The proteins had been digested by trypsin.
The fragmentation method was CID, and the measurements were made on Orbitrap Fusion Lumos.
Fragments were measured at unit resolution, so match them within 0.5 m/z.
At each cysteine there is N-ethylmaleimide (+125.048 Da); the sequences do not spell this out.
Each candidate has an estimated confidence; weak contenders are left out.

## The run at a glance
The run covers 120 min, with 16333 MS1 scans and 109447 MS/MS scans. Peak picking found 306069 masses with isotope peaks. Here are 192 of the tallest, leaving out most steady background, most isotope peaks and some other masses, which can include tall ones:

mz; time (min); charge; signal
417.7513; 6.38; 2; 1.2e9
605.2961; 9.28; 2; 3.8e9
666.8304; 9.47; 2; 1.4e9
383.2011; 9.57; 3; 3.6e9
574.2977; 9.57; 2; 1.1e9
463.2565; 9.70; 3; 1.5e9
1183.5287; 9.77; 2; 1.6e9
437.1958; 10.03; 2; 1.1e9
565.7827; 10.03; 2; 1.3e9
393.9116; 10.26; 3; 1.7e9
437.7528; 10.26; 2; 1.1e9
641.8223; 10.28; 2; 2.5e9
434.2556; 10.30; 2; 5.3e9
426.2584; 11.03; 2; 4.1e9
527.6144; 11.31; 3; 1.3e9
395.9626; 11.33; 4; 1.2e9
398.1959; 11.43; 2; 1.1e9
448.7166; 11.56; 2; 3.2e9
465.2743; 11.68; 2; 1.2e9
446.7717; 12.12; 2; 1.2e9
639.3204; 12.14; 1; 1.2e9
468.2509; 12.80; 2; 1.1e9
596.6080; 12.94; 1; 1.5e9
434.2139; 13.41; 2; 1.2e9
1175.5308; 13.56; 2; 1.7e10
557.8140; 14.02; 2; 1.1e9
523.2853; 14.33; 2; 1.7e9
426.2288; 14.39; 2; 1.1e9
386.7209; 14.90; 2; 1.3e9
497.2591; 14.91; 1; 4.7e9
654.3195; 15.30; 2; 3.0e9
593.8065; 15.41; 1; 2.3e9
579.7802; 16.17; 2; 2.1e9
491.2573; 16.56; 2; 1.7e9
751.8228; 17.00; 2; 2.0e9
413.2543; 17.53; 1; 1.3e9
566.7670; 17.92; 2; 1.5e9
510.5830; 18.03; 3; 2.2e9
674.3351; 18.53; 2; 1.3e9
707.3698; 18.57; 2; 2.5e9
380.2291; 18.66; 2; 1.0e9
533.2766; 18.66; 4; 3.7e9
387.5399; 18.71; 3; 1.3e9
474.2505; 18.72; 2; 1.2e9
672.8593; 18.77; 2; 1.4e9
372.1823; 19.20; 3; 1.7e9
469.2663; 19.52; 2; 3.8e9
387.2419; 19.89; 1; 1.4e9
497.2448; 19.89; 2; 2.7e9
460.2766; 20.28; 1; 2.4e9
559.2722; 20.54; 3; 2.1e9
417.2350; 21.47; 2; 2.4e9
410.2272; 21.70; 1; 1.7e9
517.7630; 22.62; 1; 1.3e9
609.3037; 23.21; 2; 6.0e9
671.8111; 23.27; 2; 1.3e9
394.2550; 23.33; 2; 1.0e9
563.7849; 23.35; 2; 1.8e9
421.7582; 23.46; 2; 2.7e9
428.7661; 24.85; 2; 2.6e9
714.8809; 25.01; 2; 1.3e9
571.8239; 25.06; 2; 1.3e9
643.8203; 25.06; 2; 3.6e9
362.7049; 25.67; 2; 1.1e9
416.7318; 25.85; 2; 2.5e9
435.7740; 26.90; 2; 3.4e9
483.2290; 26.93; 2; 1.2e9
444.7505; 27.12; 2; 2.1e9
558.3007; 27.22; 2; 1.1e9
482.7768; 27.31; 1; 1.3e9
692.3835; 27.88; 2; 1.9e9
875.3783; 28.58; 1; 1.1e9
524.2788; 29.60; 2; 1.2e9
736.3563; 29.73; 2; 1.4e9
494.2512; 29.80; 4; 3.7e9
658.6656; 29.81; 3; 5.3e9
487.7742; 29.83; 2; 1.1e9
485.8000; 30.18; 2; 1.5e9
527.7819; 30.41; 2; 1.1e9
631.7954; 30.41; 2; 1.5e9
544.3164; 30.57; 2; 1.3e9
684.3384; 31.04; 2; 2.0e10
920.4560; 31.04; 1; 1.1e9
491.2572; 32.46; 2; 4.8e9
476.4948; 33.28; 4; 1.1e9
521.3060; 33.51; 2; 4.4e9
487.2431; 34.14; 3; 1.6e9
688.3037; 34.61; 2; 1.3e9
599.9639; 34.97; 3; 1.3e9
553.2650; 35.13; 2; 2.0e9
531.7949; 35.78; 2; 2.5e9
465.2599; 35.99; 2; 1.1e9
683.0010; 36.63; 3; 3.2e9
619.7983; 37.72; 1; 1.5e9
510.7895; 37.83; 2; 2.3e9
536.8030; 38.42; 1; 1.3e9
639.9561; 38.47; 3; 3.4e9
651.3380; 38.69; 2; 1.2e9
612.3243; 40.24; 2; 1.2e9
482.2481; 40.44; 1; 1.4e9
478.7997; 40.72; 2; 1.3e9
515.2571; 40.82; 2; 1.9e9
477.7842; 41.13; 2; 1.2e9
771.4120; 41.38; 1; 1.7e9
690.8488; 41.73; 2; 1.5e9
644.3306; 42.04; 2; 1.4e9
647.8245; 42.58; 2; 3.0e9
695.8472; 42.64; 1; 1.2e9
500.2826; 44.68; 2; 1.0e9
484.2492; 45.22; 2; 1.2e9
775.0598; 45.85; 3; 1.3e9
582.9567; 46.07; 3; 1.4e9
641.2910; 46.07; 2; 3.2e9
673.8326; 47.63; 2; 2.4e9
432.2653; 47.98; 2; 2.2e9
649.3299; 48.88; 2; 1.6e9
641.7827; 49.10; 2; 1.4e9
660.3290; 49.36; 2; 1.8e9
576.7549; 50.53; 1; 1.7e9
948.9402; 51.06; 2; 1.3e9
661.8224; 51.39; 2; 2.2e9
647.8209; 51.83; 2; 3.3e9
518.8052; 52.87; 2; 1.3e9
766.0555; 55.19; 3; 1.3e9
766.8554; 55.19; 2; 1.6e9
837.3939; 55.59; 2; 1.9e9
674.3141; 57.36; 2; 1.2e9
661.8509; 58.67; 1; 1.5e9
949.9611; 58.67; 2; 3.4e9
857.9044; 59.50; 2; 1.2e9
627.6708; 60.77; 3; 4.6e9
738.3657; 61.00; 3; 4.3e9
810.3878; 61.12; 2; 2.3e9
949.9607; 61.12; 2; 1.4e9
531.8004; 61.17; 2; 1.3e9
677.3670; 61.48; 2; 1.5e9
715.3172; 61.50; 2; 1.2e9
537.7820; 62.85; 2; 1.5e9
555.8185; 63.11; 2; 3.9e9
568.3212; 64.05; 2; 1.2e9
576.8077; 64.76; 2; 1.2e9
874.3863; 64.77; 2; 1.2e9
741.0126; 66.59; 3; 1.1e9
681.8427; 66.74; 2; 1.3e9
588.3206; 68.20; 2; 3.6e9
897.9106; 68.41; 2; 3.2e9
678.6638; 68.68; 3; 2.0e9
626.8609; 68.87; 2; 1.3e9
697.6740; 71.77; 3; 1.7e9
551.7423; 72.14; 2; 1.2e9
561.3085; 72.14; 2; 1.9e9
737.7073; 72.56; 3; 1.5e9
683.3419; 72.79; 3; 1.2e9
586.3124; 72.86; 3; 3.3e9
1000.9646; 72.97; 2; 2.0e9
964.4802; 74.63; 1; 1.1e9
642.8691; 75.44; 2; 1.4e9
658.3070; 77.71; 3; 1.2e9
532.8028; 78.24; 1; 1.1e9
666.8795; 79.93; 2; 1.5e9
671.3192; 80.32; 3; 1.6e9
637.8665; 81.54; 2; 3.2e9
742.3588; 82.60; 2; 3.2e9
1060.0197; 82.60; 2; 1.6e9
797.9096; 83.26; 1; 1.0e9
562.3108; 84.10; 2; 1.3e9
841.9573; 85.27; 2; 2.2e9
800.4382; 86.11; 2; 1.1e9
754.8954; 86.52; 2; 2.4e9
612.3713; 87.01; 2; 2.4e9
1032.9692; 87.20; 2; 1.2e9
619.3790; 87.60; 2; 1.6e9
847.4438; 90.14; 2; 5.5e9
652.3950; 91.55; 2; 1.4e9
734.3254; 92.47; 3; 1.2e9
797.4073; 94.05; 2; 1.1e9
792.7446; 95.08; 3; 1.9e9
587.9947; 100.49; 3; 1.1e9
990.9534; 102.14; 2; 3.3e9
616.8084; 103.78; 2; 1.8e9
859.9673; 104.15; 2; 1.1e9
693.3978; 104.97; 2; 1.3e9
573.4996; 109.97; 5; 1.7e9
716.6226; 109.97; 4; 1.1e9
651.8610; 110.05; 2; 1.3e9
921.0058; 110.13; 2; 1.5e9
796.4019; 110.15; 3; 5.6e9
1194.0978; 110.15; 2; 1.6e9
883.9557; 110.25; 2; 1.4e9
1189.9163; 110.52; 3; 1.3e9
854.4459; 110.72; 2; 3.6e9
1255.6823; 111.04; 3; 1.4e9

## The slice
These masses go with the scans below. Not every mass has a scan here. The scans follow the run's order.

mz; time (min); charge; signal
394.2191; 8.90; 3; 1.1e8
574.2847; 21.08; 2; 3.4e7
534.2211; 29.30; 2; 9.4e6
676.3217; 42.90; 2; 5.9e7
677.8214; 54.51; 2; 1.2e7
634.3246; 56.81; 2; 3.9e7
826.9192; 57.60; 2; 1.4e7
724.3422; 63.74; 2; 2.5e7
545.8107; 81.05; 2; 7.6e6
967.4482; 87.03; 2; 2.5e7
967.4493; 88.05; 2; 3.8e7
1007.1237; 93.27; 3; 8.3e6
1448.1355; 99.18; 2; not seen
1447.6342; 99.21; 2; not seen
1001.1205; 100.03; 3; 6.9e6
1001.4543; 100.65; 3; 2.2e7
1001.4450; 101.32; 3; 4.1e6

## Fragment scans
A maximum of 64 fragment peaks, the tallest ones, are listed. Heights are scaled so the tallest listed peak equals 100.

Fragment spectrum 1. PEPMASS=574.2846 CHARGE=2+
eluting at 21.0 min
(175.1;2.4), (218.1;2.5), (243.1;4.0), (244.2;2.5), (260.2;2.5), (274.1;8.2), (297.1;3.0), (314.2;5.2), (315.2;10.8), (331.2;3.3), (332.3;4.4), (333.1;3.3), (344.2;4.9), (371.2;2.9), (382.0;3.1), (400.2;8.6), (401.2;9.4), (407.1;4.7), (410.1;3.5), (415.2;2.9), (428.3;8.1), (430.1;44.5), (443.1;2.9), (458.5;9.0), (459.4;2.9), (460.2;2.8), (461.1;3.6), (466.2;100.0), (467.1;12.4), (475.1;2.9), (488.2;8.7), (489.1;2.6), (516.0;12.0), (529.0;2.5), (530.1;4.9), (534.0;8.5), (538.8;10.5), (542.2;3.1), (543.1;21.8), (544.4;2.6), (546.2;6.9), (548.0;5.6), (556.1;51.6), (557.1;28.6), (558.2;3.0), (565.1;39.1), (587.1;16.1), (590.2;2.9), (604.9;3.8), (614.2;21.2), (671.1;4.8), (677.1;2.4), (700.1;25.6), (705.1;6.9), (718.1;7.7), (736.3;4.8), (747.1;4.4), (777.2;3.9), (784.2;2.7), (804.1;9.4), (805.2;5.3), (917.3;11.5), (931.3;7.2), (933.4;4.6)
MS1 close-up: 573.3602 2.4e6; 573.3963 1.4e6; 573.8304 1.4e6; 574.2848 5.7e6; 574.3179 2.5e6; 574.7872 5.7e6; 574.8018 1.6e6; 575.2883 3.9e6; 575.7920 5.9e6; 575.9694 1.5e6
Proposed peptide: ESPGYALPEGK [99%]
Assignments: b4 = 371.2, y4 = 430.1, y9^2+ = 466.2, b5-18 = 516.0, b5 = 534.0, y5 = 543.1, p-18^2+ = 565.1, b6-18 = 587.1, y6 = 614.2, b7-18 = 700.1, y7 = 777.2, y9 = 931.3

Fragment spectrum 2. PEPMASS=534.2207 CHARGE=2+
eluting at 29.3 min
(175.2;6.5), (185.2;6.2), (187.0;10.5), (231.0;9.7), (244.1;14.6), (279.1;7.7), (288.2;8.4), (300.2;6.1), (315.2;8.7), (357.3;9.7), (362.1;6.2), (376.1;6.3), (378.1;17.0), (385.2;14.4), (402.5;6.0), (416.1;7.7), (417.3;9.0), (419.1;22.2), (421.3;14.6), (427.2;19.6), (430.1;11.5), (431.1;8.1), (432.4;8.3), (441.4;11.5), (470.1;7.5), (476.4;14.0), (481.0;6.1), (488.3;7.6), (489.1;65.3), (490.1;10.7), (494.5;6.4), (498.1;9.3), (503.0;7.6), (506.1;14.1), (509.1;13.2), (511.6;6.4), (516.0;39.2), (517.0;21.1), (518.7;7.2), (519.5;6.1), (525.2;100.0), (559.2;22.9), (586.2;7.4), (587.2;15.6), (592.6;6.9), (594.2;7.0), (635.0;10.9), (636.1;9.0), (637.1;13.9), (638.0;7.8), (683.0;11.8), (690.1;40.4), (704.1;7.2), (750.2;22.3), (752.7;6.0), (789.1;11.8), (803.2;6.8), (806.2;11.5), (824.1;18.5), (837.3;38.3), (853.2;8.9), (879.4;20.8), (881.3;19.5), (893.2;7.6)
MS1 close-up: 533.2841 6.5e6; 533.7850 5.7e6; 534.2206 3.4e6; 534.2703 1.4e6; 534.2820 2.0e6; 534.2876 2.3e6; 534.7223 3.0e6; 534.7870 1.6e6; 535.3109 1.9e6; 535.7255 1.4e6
Proposed peptide: DDFMEDAPK [99%]
Assignments: b2 = 231.0, y2 = 244.1, y3 = 315.2, b3 = 378.1, y4 = 430.1, b4 = 509.1, p-18^2+ = 525.2, y5 = 559.2, y6 = 690.1, b7-18 = 806.2, b7 = 824.1, y7 = 837.3, a8 = 893.2

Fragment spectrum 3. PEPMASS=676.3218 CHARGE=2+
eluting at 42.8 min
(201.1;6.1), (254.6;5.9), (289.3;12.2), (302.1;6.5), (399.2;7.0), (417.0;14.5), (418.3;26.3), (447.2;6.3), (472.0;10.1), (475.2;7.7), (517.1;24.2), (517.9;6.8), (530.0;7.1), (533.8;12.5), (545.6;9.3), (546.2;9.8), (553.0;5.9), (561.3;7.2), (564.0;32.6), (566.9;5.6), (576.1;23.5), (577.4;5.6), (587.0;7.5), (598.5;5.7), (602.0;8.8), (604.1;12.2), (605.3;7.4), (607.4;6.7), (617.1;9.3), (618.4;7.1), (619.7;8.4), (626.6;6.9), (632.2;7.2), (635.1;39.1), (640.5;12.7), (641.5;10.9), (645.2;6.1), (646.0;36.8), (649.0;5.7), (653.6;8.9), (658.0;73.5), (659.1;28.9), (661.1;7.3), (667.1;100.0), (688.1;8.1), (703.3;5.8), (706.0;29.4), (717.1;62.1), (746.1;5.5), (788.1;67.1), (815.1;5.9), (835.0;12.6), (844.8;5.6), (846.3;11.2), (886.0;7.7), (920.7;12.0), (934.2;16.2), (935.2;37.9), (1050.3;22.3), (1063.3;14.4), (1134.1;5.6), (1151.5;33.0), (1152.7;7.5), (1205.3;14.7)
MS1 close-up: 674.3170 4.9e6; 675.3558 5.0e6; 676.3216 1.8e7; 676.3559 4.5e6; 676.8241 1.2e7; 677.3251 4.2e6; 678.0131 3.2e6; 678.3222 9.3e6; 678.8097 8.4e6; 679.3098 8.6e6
Proposed peptide: AETDFAAEVEAAK [99%]
Assignments: b3 = 302.1, b4 = 417.0, y5 = 517.1, y5 isotope = 517.9, b5-18 = 546.2, b5 = 564.0, y11^2+ = 576.1, b6-18 = 617.1, b6 = 635.1, y12^2+ = 640.5, y6 = 646.0, p-18^2+ = 667.1, b7-18 = 688.1, b7 = 706.0, y7 = 717.1, y8 = 788.1, b8 = 835.0, b9 = 934.2, y9 = 935.2, y10 = 1050.3, b10 = 1063.3, y11 = 1151.5, b12 = 1205.3

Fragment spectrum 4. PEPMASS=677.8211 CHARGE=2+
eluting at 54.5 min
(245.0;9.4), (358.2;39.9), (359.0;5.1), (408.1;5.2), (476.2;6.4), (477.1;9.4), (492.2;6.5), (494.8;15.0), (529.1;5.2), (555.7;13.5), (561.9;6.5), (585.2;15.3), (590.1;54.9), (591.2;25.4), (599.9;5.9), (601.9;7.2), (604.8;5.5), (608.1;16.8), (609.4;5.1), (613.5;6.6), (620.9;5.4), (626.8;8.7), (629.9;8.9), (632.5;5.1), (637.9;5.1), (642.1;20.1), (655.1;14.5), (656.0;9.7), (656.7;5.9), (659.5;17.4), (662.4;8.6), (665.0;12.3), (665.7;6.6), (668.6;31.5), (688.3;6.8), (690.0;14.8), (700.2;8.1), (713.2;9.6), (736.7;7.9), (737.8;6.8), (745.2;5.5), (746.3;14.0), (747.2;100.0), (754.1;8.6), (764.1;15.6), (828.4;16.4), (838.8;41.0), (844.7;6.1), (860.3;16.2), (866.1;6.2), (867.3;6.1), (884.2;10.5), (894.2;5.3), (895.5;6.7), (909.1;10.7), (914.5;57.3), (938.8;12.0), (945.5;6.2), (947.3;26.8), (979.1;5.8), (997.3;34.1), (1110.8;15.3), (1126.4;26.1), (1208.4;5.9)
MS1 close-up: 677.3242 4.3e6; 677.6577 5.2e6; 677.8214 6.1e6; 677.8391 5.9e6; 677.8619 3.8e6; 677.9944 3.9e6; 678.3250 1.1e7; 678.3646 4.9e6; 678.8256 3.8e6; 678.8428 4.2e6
Proposed peptide: DEYSIGVDTIDK [99%]
Assignments: b2 = 245.0, b3 = 408.1, y4 = 476.2, b4-18 = 477.1, b4 = 494.8, y10^2+ = 555.7, b5-18 = 590.1, b5 = 608.1, b6 = 665.0, p-18^2+ = 668.6, y6 = 690.0, b7-18 = 746.3, y7 = 747.2, b7 = 764.1, y8 = 860.3, y9 = 947.3, b11 = 1208.4

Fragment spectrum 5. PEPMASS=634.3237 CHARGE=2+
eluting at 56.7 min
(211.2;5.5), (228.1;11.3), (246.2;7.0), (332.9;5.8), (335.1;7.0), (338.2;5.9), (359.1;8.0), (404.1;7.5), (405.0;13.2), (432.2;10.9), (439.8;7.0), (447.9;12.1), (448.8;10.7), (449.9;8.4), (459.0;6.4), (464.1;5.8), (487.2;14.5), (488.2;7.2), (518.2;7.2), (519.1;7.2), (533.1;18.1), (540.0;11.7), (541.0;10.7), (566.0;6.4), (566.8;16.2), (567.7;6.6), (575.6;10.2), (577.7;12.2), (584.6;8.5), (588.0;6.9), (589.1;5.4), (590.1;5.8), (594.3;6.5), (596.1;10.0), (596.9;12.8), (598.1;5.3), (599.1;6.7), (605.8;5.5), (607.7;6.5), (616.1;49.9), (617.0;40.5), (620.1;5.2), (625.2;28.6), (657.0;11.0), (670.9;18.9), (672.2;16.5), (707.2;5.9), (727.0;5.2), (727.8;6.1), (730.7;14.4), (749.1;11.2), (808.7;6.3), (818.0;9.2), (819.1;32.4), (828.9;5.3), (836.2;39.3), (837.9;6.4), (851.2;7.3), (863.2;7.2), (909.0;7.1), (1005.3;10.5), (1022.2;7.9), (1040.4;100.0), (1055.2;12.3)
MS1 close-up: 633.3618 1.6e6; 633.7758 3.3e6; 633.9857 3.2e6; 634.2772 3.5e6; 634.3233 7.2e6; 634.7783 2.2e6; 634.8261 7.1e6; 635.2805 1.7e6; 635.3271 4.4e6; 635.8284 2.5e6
Proposed peptide: VQGFSDFQIAR [99%]
Assignments: b2-17 = 211.2, b2 or y2-18 = 228.1, y2 = 246.2, y3 = 359.1, a4 = 404.1, b4 = 432.2, y4 = 487.2, b5 = 519.1, y10^2+ = 584.6, b6-18 = 616.1, p-18^2+ = 625.2, y6 = 749.1, y7 = 836.2, b9-17 = 1005.3, y9 = 1040.4

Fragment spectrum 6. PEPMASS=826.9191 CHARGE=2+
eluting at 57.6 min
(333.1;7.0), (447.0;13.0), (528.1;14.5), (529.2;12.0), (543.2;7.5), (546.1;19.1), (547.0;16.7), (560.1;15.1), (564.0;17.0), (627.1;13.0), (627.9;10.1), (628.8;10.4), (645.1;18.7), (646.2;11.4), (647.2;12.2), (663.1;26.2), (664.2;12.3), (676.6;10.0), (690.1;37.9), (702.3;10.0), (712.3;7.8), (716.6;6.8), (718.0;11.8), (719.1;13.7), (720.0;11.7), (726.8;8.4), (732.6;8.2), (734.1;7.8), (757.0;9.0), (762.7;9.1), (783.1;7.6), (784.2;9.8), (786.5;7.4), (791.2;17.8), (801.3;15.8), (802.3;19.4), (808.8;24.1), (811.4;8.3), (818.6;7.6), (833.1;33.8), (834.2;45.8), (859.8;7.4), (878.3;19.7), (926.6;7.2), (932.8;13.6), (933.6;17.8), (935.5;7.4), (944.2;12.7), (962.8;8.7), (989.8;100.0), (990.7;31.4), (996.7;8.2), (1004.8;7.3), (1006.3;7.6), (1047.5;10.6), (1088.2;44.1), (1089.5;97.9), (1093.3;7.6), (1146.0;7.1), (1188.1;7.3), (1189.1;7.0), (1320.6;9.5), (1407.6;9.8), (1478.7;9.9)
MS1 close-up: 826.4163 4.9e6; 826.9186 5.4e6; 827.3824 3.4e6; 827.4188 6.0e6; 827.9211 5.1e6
Proposed peptide: FESTVVGVDASNLSAR isolated at M+1 [99%]
Assignments: y3 = 333.1, b4-18 = 447.0, y5-17 = 543.2, b5-18 = 546.1, y5 = 560.1, b5 = 564.0, b6-18 = 645.1, y6 = 647.2, b6 = 663.1, b6 isotope = 664.2, b7-18 = 702.3, y7 = 718.0, a8 = 791.2, b8-18 = 801.3, y8 = 833.1, y11 = 1088.2

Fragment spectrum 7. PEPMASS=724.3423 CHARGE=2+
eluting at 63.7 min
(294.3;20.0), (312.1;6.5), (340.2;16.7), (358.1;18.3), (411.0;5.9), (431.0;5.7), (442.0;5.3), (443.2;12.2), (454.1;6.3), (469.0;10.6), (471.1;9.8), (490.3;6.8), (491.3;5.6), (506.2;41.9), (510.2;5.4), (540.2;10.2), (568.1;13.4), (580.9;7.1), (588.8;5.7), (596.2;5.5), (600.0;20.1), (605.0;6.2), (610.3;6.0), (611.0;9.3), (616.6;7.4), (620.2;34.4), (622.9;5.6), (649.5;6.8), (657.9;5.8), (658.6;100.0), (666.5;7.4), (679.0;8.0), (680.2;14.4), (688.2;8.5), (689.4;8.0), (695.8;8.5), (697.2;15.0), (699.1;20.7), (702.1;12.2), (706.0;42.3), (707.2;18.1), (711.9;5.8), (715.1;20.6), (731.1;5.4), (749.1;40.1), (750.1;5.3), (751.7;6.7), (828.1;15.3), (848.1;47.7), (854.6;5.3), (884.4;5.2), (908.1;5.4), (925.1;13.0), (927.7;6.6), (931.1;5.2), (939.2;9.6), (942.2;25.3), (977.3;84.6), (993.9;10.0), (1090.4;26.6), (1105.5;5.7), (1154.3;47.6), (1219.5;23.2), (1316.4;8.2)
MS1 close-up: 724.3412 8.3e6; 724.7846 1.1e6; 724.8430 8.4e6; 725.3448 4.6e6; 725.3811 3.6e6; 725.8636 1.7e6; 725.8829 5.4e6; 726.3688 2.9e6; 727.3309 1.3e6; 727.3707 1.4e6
Proposed peptide: MPEIEVENPDFK [99%]
Assignments: b3 = 358.1, a4 = 443.2, b4 = 471.1, y4 = 506.2, b5 = 600.0, y10^2+ = 610.3, y5 = 620.2, y11^2+ = 658.6, b6 = 699.1, p-18^2+ = 715.1, y6-18 = 731.1, y6 = 749.1, y6 isotope = 750.1, b7 = 828.1, y7 = 848.1, b8 = 942.2, y8 = 977.3, y9 = 1090.4, b10 = 1154.3, y10 = 1219.5, y11 = 1316.4

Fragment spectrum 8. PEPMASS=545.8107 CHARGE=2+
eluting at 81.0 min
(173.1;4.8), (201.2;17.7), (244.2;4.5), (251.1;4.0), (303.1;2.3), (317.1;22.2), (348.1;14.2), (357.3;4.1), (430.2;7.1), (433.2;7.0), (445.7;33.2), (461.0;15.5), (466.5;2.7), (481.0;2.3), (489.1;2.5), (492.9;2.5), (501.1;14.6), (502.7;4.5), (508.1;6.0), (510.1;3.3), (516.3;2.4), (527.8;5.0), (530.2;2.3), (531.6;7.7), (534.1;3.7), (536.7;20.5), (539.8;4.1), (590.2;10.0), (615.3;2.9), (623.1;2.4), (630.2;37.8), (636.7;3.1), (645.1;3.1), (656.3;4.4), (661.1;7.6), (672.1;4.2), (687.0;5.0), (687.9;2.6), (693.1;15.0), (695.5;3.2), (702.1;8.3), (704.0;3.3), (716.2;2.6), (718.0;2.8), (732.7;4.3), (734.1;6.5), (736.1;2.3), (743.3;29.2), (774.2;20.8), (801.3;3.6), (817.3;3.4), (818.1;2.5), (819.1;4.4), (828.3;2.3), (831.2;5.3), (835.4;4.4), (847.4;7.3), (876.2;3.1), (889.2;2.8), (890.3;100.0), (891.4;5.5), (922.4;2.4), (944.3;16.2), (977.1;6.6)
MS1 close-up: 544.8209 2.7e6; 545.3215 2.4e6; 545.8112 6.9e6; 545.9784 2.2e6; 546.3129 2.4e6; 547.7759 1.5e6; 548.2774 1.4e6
Proposed peptide: AEFLEAIGLK [99%]
Assignments: a2 = 173.1, b2 = 201.2, y3 = 317.1, b3 = 348.1, y4 = 430.2, a4 = 433.2, y8^2+ = 445.7, b4 = 461.0, y5 = 501.1, p-18^2+ = 536.7, b5 = 590.2, y6 = 630.2, b6 = 661.1, y7 = 743.3, b7 = 774.2, b8 = 831.2, y8 = 890.3, y8 isotope = 891.4, b9 = 944.3

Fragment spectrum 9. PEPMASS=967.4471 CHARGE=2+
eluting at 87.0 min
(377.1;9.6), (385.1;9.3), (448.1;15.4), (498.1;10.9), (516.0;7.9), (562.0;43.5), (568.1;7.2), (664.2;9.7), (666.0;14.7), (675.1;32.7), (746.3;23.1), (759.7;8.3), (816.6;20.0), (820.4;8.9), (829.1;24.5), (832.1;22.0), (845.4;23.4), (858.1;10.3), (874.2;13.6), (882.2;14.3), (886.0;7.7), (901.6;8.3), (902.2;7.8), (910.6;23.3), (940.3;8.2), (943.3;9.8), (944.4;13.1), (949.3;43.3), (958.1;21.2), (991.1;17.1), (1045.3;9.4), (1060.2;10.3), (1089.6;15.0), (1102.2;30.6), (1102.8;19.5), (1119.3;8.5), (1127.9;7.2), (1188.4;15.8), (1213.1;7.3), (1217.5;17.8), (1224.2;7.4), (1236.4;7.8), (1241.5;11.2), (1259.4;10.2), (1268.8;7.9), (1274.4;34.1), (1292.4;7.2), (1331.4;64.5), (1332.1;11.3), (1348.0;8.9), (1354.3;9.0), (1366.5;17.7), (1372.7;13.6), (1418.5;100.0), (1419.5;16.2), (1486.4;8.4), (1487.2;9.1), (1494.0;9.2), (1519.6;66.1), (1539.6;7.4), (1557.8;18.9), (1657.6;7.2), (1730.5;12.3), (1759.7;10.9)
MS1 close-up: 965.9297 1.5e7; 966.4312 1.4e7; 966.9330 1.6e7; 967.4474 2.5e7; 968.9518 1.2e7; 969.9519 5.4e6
Proposed peptide: IGMLTSGGDCQALNAAMR [99%]
Assignments: y3 = 377.1, y4 = 448.1, b5-18 = 498.1, b5 = 516.0, y5 = 562.0, y6 = 675.1, y7 = 746.3, b9 = 832.1, y8 = 874.2, p-18^2+ = 958.1, b10 = 1060.2, y9 = 1102.2, b11 = 1188.4, y10 = 1217.5, b12-18 = 1241.5, b12 = 1259.4, y11 = 1274.4, y12 = 1331.4, b13-18 = 1354.3, b13 = 1372.7, y13 = 1418.5, y13 isotope = 1419.5, b14 = 1486.4, y14 = 1519.6, b15-18 = 1539.6, b15 = 1557.8, b17 = 1759.7

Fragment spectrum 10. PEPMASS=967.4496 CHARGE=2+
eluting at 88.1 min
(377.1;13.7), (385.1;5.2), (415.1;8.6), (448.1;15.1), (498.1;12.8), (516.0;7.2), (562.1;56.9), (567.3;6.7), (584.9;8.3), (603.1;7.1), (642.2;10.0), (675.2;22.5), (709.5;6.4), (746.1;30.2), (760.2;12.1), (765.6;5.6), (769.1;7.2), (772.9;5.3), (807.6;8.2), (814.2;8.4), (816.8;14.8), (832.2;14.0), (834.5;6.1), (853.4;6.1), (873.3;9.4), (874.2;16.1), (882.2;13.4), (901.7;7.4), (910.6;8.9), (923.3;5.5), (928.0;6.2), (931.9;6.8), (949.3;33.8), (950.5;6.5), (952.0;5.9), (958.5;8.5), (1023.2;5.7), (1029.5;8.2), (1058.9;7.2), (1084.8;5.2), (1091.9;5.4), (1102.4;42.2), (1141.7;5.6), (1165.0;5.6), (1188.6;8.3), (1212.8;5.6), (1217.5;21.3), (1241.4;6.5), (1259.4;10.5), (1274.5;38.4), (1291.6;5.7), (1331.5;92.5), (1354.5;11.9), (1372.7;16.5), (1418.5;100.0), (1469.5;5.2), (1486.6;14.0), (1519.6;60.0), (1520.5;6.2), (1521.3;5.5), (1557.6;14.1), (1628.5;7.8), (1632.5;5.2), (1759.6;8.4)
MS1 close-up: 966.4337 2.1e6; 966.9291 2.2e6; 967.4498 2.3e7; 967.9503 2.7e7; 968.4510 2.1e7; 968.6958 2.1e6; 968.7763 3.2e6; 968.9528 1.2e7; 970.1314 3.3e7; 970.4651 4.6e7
The same precursor as scan 9. Recurring here: that scan's y7, y8, y9, y10, y11, y12, y13 and y14.
Proposed peptide: IGMLTSGGDCQALNAAMR [99%]
Assignments: y3 = 377.1, b4 = 415.1, y4 = 448.1, b5-18 = 498.1, b5 = 516.0, y5 = 562.1, b6 = 603.1, b7-18 = 642.2, y6 = 675.2, y7 = 746.1, y14^2+ = 760.2, b9-18 = 814.2, y15^2+ = 816.8, b9 = 832.2, y16-18^2+ = 873.3, y8 = 874.2, y16^2+ = 882.2, y17-18^2+ = 901.7, p-18^2+ = 958.5, y9 = 1102.4, y10 = 1217.5, b12-18 = 1241.4, b12 = 1259.4, y11 = 1274.5, y12 = 1331.5, b13-18 = 1354.5, b13 = 1372.7, y13 = 1418.5, b14-17 = 1469.5, b14 = 1486.6, y14 = 1519.6, y14 isotope = 1520.5, b15 = 1557.6, b16 = 1628.5, y15 = 1632.5, b17 = 1759.6

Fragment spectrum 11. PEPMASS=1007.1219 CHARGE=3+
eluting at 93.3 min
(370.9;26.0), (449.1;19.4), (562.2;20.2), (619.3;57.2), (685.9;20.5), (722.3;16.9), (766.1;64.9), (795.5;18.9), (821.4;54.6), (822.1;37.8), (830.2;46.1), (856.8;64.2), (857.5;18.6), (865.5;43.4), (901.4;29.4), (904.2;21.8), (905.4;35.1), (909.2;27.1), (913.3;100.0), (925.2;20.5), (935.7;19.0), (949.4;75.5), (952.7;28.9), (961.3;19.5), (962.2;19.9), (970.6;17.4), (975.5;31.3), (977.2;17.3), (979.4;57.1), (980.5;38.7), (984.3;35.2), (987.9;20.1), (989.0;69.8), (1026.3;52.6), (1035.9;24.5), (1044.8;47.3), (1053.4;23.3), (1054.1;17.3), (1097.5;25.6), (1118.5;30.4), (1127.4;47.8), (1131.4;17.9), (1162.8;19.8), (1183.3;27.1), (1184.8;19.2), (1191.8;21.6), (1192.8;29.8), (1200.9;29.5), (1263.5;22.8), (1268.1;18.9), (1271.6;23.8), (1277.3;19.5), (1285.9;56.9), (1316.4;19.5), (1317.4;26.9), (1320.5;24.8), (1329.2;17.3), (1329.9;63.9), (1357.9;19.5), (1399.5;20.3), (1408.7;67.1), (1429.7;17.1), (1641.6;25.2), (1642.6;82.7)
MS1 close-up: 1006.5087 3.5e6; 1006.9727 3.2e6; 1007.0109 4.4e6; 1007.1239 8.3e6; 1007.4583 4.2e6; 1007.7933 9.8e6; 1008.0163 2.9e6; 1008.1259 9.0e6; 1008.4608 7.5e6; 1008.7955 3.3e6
Proposed peptide: GIASM[Oxidation]HCSANTNMEGTSSAIFFGLSGTGK isolated at M+2 [40%]; or GIASMHCSANTNM[Oxidation]EGTSSAIFFGLSGTGK isolated at M+2 [25%]; or GIASMHCSANTN[Deamidated]M[Oxidation]EGTSSAIFFGLSGTGK isolated at M+1 [15%]; or GIASMHCSAN[Deamidated]TNM[Oxidation]EGTSSAIFFGLSGTGK isolated at M+1 [10%]
Assignments (first sequence): y5 = 449.1, y6 = 562.2, y7 = 619.3, y8 = 766.1, y9 = 913.3, y19^2+ = 952.7, b18^2+ = 961.3, y10 = 1026.3, b20^2+ = 1053.4, y11 = 1097.5, y13 or y24^2+ = 1271.6, y15 = 1429.7

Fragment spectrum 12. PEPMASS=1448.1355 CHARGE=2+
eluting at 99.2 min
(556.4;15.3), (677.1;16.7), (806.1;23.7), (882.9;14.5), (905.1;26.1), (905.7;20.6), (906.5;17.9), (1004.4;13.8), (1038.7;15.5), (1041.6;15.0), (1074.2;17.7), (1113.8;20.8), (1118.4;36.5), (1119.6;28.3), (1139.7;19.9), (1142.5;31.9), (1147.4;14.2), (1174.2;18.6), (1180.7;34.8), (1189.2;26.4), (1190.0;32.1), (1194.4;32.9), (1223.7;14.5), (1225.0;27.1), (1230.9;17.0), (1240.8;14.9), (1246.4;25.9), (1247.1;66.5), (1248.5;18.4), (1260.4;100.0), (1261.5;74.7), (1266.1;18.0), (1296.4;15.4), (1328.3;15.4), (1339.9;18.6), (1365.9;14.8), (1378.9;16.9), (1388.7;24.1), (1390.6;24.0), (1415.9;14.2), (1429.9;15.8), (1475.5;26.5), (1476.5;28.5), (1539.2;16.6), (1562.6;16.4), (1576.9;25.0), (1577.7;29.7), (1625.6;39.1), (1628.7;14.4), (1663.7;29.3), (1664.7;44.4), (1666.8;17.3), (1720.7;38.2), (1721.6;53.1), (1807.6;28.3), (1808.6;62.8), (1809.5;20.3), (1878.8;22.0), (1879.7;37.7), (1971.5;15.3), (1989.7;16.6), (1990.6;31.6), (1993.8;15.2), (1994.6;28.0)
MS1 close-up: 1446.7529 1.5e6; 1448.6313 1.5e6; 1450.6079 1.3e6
Proposed peptide: DTSGFYTEDASGSTSQAANVVEAMEAGAK isolated at M+1 [99%]
Assignments: y7 = 677.1, y8 = 806.1, y10 = 1004.4, y11 = 1118.4, y11 isotope = 1119.6, b11 = 1174.2, y24^2+ = 1194.4, y13 = 1260.4, y13 isotope = 1261.5, y27^2+ = 1339.9, y14 = 1388.7, y15 = 1475.5, y15 isotope = 1476.5, y17 = 1663.7, y18 = 1720.7, y19 = 1807.6, y20 = 1878.8, b20 = 1989.7, y21 = 1993.8

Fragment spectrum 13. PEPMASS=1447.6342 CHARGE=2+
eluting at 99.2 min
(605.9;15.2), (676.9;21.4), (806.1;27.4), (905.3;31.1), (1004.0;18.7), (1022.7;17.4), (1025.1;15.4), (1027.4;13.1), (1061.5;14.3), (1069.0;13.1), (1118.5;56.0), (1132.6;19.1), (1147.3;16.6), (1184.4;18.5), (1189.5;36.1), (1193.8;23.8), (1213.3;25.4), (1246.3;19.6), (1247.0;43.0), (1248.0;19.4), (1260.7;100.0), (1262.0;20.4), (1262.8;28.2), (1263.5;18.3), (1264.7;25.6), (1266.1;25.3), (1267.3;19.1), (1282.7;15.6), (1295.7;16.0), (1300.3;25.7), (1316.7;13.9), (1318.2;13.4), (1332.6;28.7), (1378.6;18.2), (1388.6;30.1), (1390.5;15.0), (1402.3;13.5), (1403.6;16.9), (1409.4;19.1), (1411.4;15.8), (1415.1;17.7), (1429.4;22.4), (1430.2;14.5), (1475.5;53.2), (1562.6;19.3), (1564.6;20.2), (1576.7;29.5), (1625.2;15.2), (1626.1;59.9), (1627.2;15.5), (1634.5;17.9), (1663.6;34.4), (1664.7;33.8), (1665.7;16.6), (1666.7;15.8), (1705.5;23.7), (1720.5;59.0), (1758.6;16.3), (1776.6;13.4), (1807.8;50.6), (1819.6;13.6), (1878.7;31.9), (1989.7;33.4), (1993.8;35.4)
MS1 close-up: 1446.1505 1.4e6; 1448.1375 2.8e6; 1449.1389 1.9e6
Proposed peptide: DTSGFYTEDASGSTSQAANVVEAMEAGAK [99%]
Assignments: y6 = 605.9, y8 = 806.1, y9 = 905.3, y11 = 1118.5, y12 = 1189.5, b12-18 = 1213.3, y13 = 1260.7, b13-18 = 1300.3, b13 = 1318.2, y14 = 1388.6, y15 = 1475.5, y16 = 1576.7, b16 = 1634.5, y17 = 1663.6, y17 isotope = 1664.7, b17 = 1705.5, y18 = 1720.5, b18-18 = 1758.6, b18 = 1776.6, y19 = 1807.8, y20 = 1878.7, b20 = 1989.7, y21 = 1993.8

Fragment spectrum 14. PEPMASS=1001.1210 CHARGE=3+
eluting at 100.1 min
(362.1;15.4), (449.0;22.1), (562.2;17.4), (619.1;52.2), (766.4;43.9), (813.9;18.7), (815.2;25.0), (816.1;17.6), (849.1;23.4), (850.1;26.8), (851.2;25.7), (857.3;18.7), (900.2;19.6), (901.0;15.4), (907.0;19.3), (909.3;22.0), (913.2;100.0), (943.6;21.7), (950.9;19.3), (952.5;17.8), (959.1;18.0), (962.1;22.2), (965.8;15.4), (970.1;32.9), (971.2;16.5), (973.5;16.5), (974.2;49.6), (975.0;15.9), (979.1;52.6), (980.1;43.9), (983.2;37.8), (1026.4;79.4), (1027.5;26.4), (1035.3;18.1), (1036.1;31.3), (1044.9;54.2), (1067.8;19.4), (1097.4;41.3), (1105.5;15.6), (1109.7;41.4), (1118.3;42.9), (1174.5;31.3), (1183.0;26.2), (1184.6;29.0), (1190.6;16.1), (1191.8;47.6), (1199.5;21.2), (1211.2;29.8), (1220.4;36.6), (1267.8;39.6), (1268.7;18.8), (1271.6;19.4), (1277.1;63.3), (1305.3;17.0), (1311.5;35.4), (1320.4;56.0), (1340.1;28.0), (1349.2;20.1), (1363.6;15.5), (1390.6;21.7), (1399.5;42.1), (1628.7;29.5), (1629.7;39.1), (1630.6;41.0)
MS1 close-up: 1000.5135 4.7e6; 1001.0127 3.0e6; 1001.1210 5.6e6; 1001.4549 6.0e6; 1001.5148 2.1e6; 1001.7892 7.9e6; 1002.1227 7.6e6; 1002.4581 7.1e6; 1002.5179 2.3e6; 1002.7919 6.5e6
Proposed peptide: GIASMHCSANTNMEGTSSAIFFGLSGTGK [99%]
Assignments: y4 = 362.1, y5 = 449.0, y6 = 562.2, y7 = 619.1, y8 = 766.4, b15^2+ = 815.2, b17-18^2+ = 900.2, b17^2+ = 909.3, y9 = 913.2, b9 = 983.2, y10 = 1026.4, y10 isotope = 1027.5, b20^2+ = 1044.9, y11 = 1097.4, b21^2+ = 1118.3, b22-18^2+ = 1183.0, y12 = 1184.6, b22^2+ = 1191.8, b23^2+ = 1220.4, y13 or y24^2+ = 1271.6, b24^2+ = 1277.1, b25-18^2+ = 1311.5, b25^2+ = 1320.4, b26-18^2+ = 1340.1, b26^2+ = 1349.2, b27-18^2+ = 1390.6, b27^2+ = 1399.5

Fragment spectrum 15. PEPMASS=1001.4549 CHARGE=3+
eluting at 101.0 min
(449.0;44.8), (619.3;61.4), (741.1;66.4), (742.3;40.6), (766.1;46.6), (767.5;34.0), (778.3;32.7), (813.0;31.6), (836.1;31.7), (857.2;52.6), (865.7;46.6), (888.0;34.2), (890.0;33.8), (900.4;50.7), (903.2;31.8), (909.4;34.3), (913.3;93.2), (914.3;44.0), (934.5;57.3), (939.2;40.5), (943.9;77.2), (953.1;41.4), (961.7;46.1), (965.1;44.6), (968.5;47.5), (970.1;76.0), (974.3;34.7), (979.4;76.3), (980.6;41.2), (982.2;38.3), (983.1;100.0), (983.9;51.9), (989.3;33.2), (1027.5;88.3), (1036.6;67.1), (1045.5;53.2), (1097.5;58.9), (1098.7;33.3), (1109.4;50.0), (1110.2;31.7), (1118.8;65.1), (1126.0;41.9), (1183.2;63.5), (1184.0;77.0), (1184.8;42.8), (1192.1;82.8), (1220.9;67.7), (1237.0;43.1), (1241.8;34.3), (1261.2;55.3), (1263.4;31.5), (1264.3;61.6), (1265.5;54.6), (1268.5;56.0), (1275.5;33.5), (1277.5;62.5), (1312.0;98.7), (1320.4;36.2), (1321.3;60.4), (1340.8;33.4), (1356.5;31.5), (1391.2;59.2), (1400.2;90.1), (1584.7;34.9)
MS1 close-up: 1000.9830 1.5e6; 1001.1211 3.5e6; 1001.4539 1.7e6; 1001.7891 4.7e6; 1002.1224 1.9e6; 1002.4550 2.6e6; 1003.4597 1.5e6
Proposed peptide: GIASMHCSANTNMEGTSSAIFFGLSGTGK isolated at M+1 [90%]
Assignments: y5 = 449.0, y7 = 619.3, y8 = 766.1, b16^2+ = 865.7, b17^2+ = 909.4, y9 = 913.3, y9 isotope = 914.3, y19^2+ or b18^2+ = 953.1, y11 = 1097.5, y11 isotope = 1098.7, b21^2+ = 1118.8, b22^2+ = 1192.1, b23^2+ = 1220.9, b24^2+ = 1277.5

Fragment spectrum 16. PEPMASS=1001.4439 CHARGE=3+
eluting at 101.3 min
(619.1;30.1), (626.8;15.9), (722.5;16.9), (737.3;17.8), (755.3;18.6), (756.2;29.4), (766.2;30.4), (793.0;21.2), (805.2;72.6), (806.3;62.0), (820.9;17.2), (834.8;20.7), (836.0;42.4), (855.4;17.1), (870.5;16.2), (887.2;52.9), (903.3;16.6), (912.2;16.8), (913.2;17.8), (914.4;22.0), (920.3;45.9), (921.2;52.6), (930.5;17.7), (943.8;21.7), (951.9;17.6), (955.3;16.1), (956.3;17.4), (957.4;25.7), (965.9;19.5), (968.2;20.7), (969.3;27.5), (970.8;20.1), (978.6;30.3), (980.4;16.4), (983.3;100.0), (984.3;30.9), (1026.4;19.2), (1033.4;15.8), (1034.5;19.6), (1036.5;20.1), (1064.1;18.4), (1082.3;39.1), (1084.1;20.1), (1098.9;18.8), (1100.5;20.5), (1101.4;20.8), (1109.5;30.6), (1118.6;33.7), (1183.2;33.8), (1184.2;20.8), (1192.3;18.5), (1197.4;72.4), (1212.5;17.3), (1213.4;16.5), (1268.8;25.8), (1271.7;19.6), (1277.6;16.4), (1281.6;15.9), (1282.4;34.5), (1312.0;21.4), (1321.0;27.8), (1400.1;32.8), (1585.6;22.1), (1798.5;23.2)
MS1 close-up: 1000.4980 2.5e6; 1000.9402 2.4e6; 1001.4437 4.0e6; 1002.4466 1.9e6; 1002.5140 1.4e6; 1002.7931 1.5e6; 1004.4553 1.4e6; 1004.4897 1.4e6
Proposed peptide: GIASMHCSAN[Deamidated]TNMEGTSSAIFFGLSGTGK [35%]; or GIASMHCSANTN[Deamidated]MEGTSSAIFFGLSGTGK [30%]; or another sequence or form [35%]
The peaks do not settle the modification site.
Assignments (first sequence): y7 = 619.1, y8 = 766.2, b8 = 912.2, y9 = 913.2, y26^3+ = 921.2, b9 = 983.3, b9 isotope = 984.3, y10 = 1026.4, b20-18^2+ = 1036.5, b21^2+ = 1118.6, b22^2+ = 1192.3, y13 or y24^2+ = 1271.7, b24^2+ = 1277.6, b25-18^2+ = 1312.0, b25^2+ = 1321.0, b27^2+ = 1400.1

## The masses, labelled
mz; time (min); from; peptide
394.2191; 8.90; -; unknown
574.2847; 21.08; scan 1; ESPGYALPEGK
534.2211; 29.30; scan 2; DDFMEDAPK
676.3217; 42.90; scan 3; AETDFAAEVEAAK
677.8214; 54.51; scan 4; DEYSIGVDTIDK
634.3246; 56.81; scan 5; VQGFSDFQIAR
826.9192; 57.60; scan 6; FESTVVGVDASNLSAR isolated at M+1
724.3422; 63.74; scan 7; MPEIEVENPDFK
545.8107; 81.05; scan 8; AEFLEAIGLK
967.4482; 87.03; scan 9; IGMLTSGGDCQALNAAMR
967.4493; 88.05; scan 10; IGMLTSGGDCQALNAAMR
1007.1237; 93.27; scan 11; GIASM[Oxidation]HCSANTNMEGTSSAIFFGLSGTGK isolated at M+2 (modification uncertain)
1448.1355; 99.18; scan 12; DTSGFYTEDASGSTSQAANVVEAMEAGAK isolated at M+1
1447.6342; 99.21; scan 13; DTSGFYTEDASGSTSQAANVVEAMEAGAK
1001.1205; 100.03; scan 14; GIASMHCSANTNMEGTSSAIFFGLSGTGK
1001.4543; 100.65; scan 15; GIASMHCSANTNMEGTSSAIFFGLSGTGK isolated at M+1
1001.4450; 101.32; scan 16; GIASMHCSAN[Deamidated]TNMEGTSSAIFFGLSGTGK (only a guess)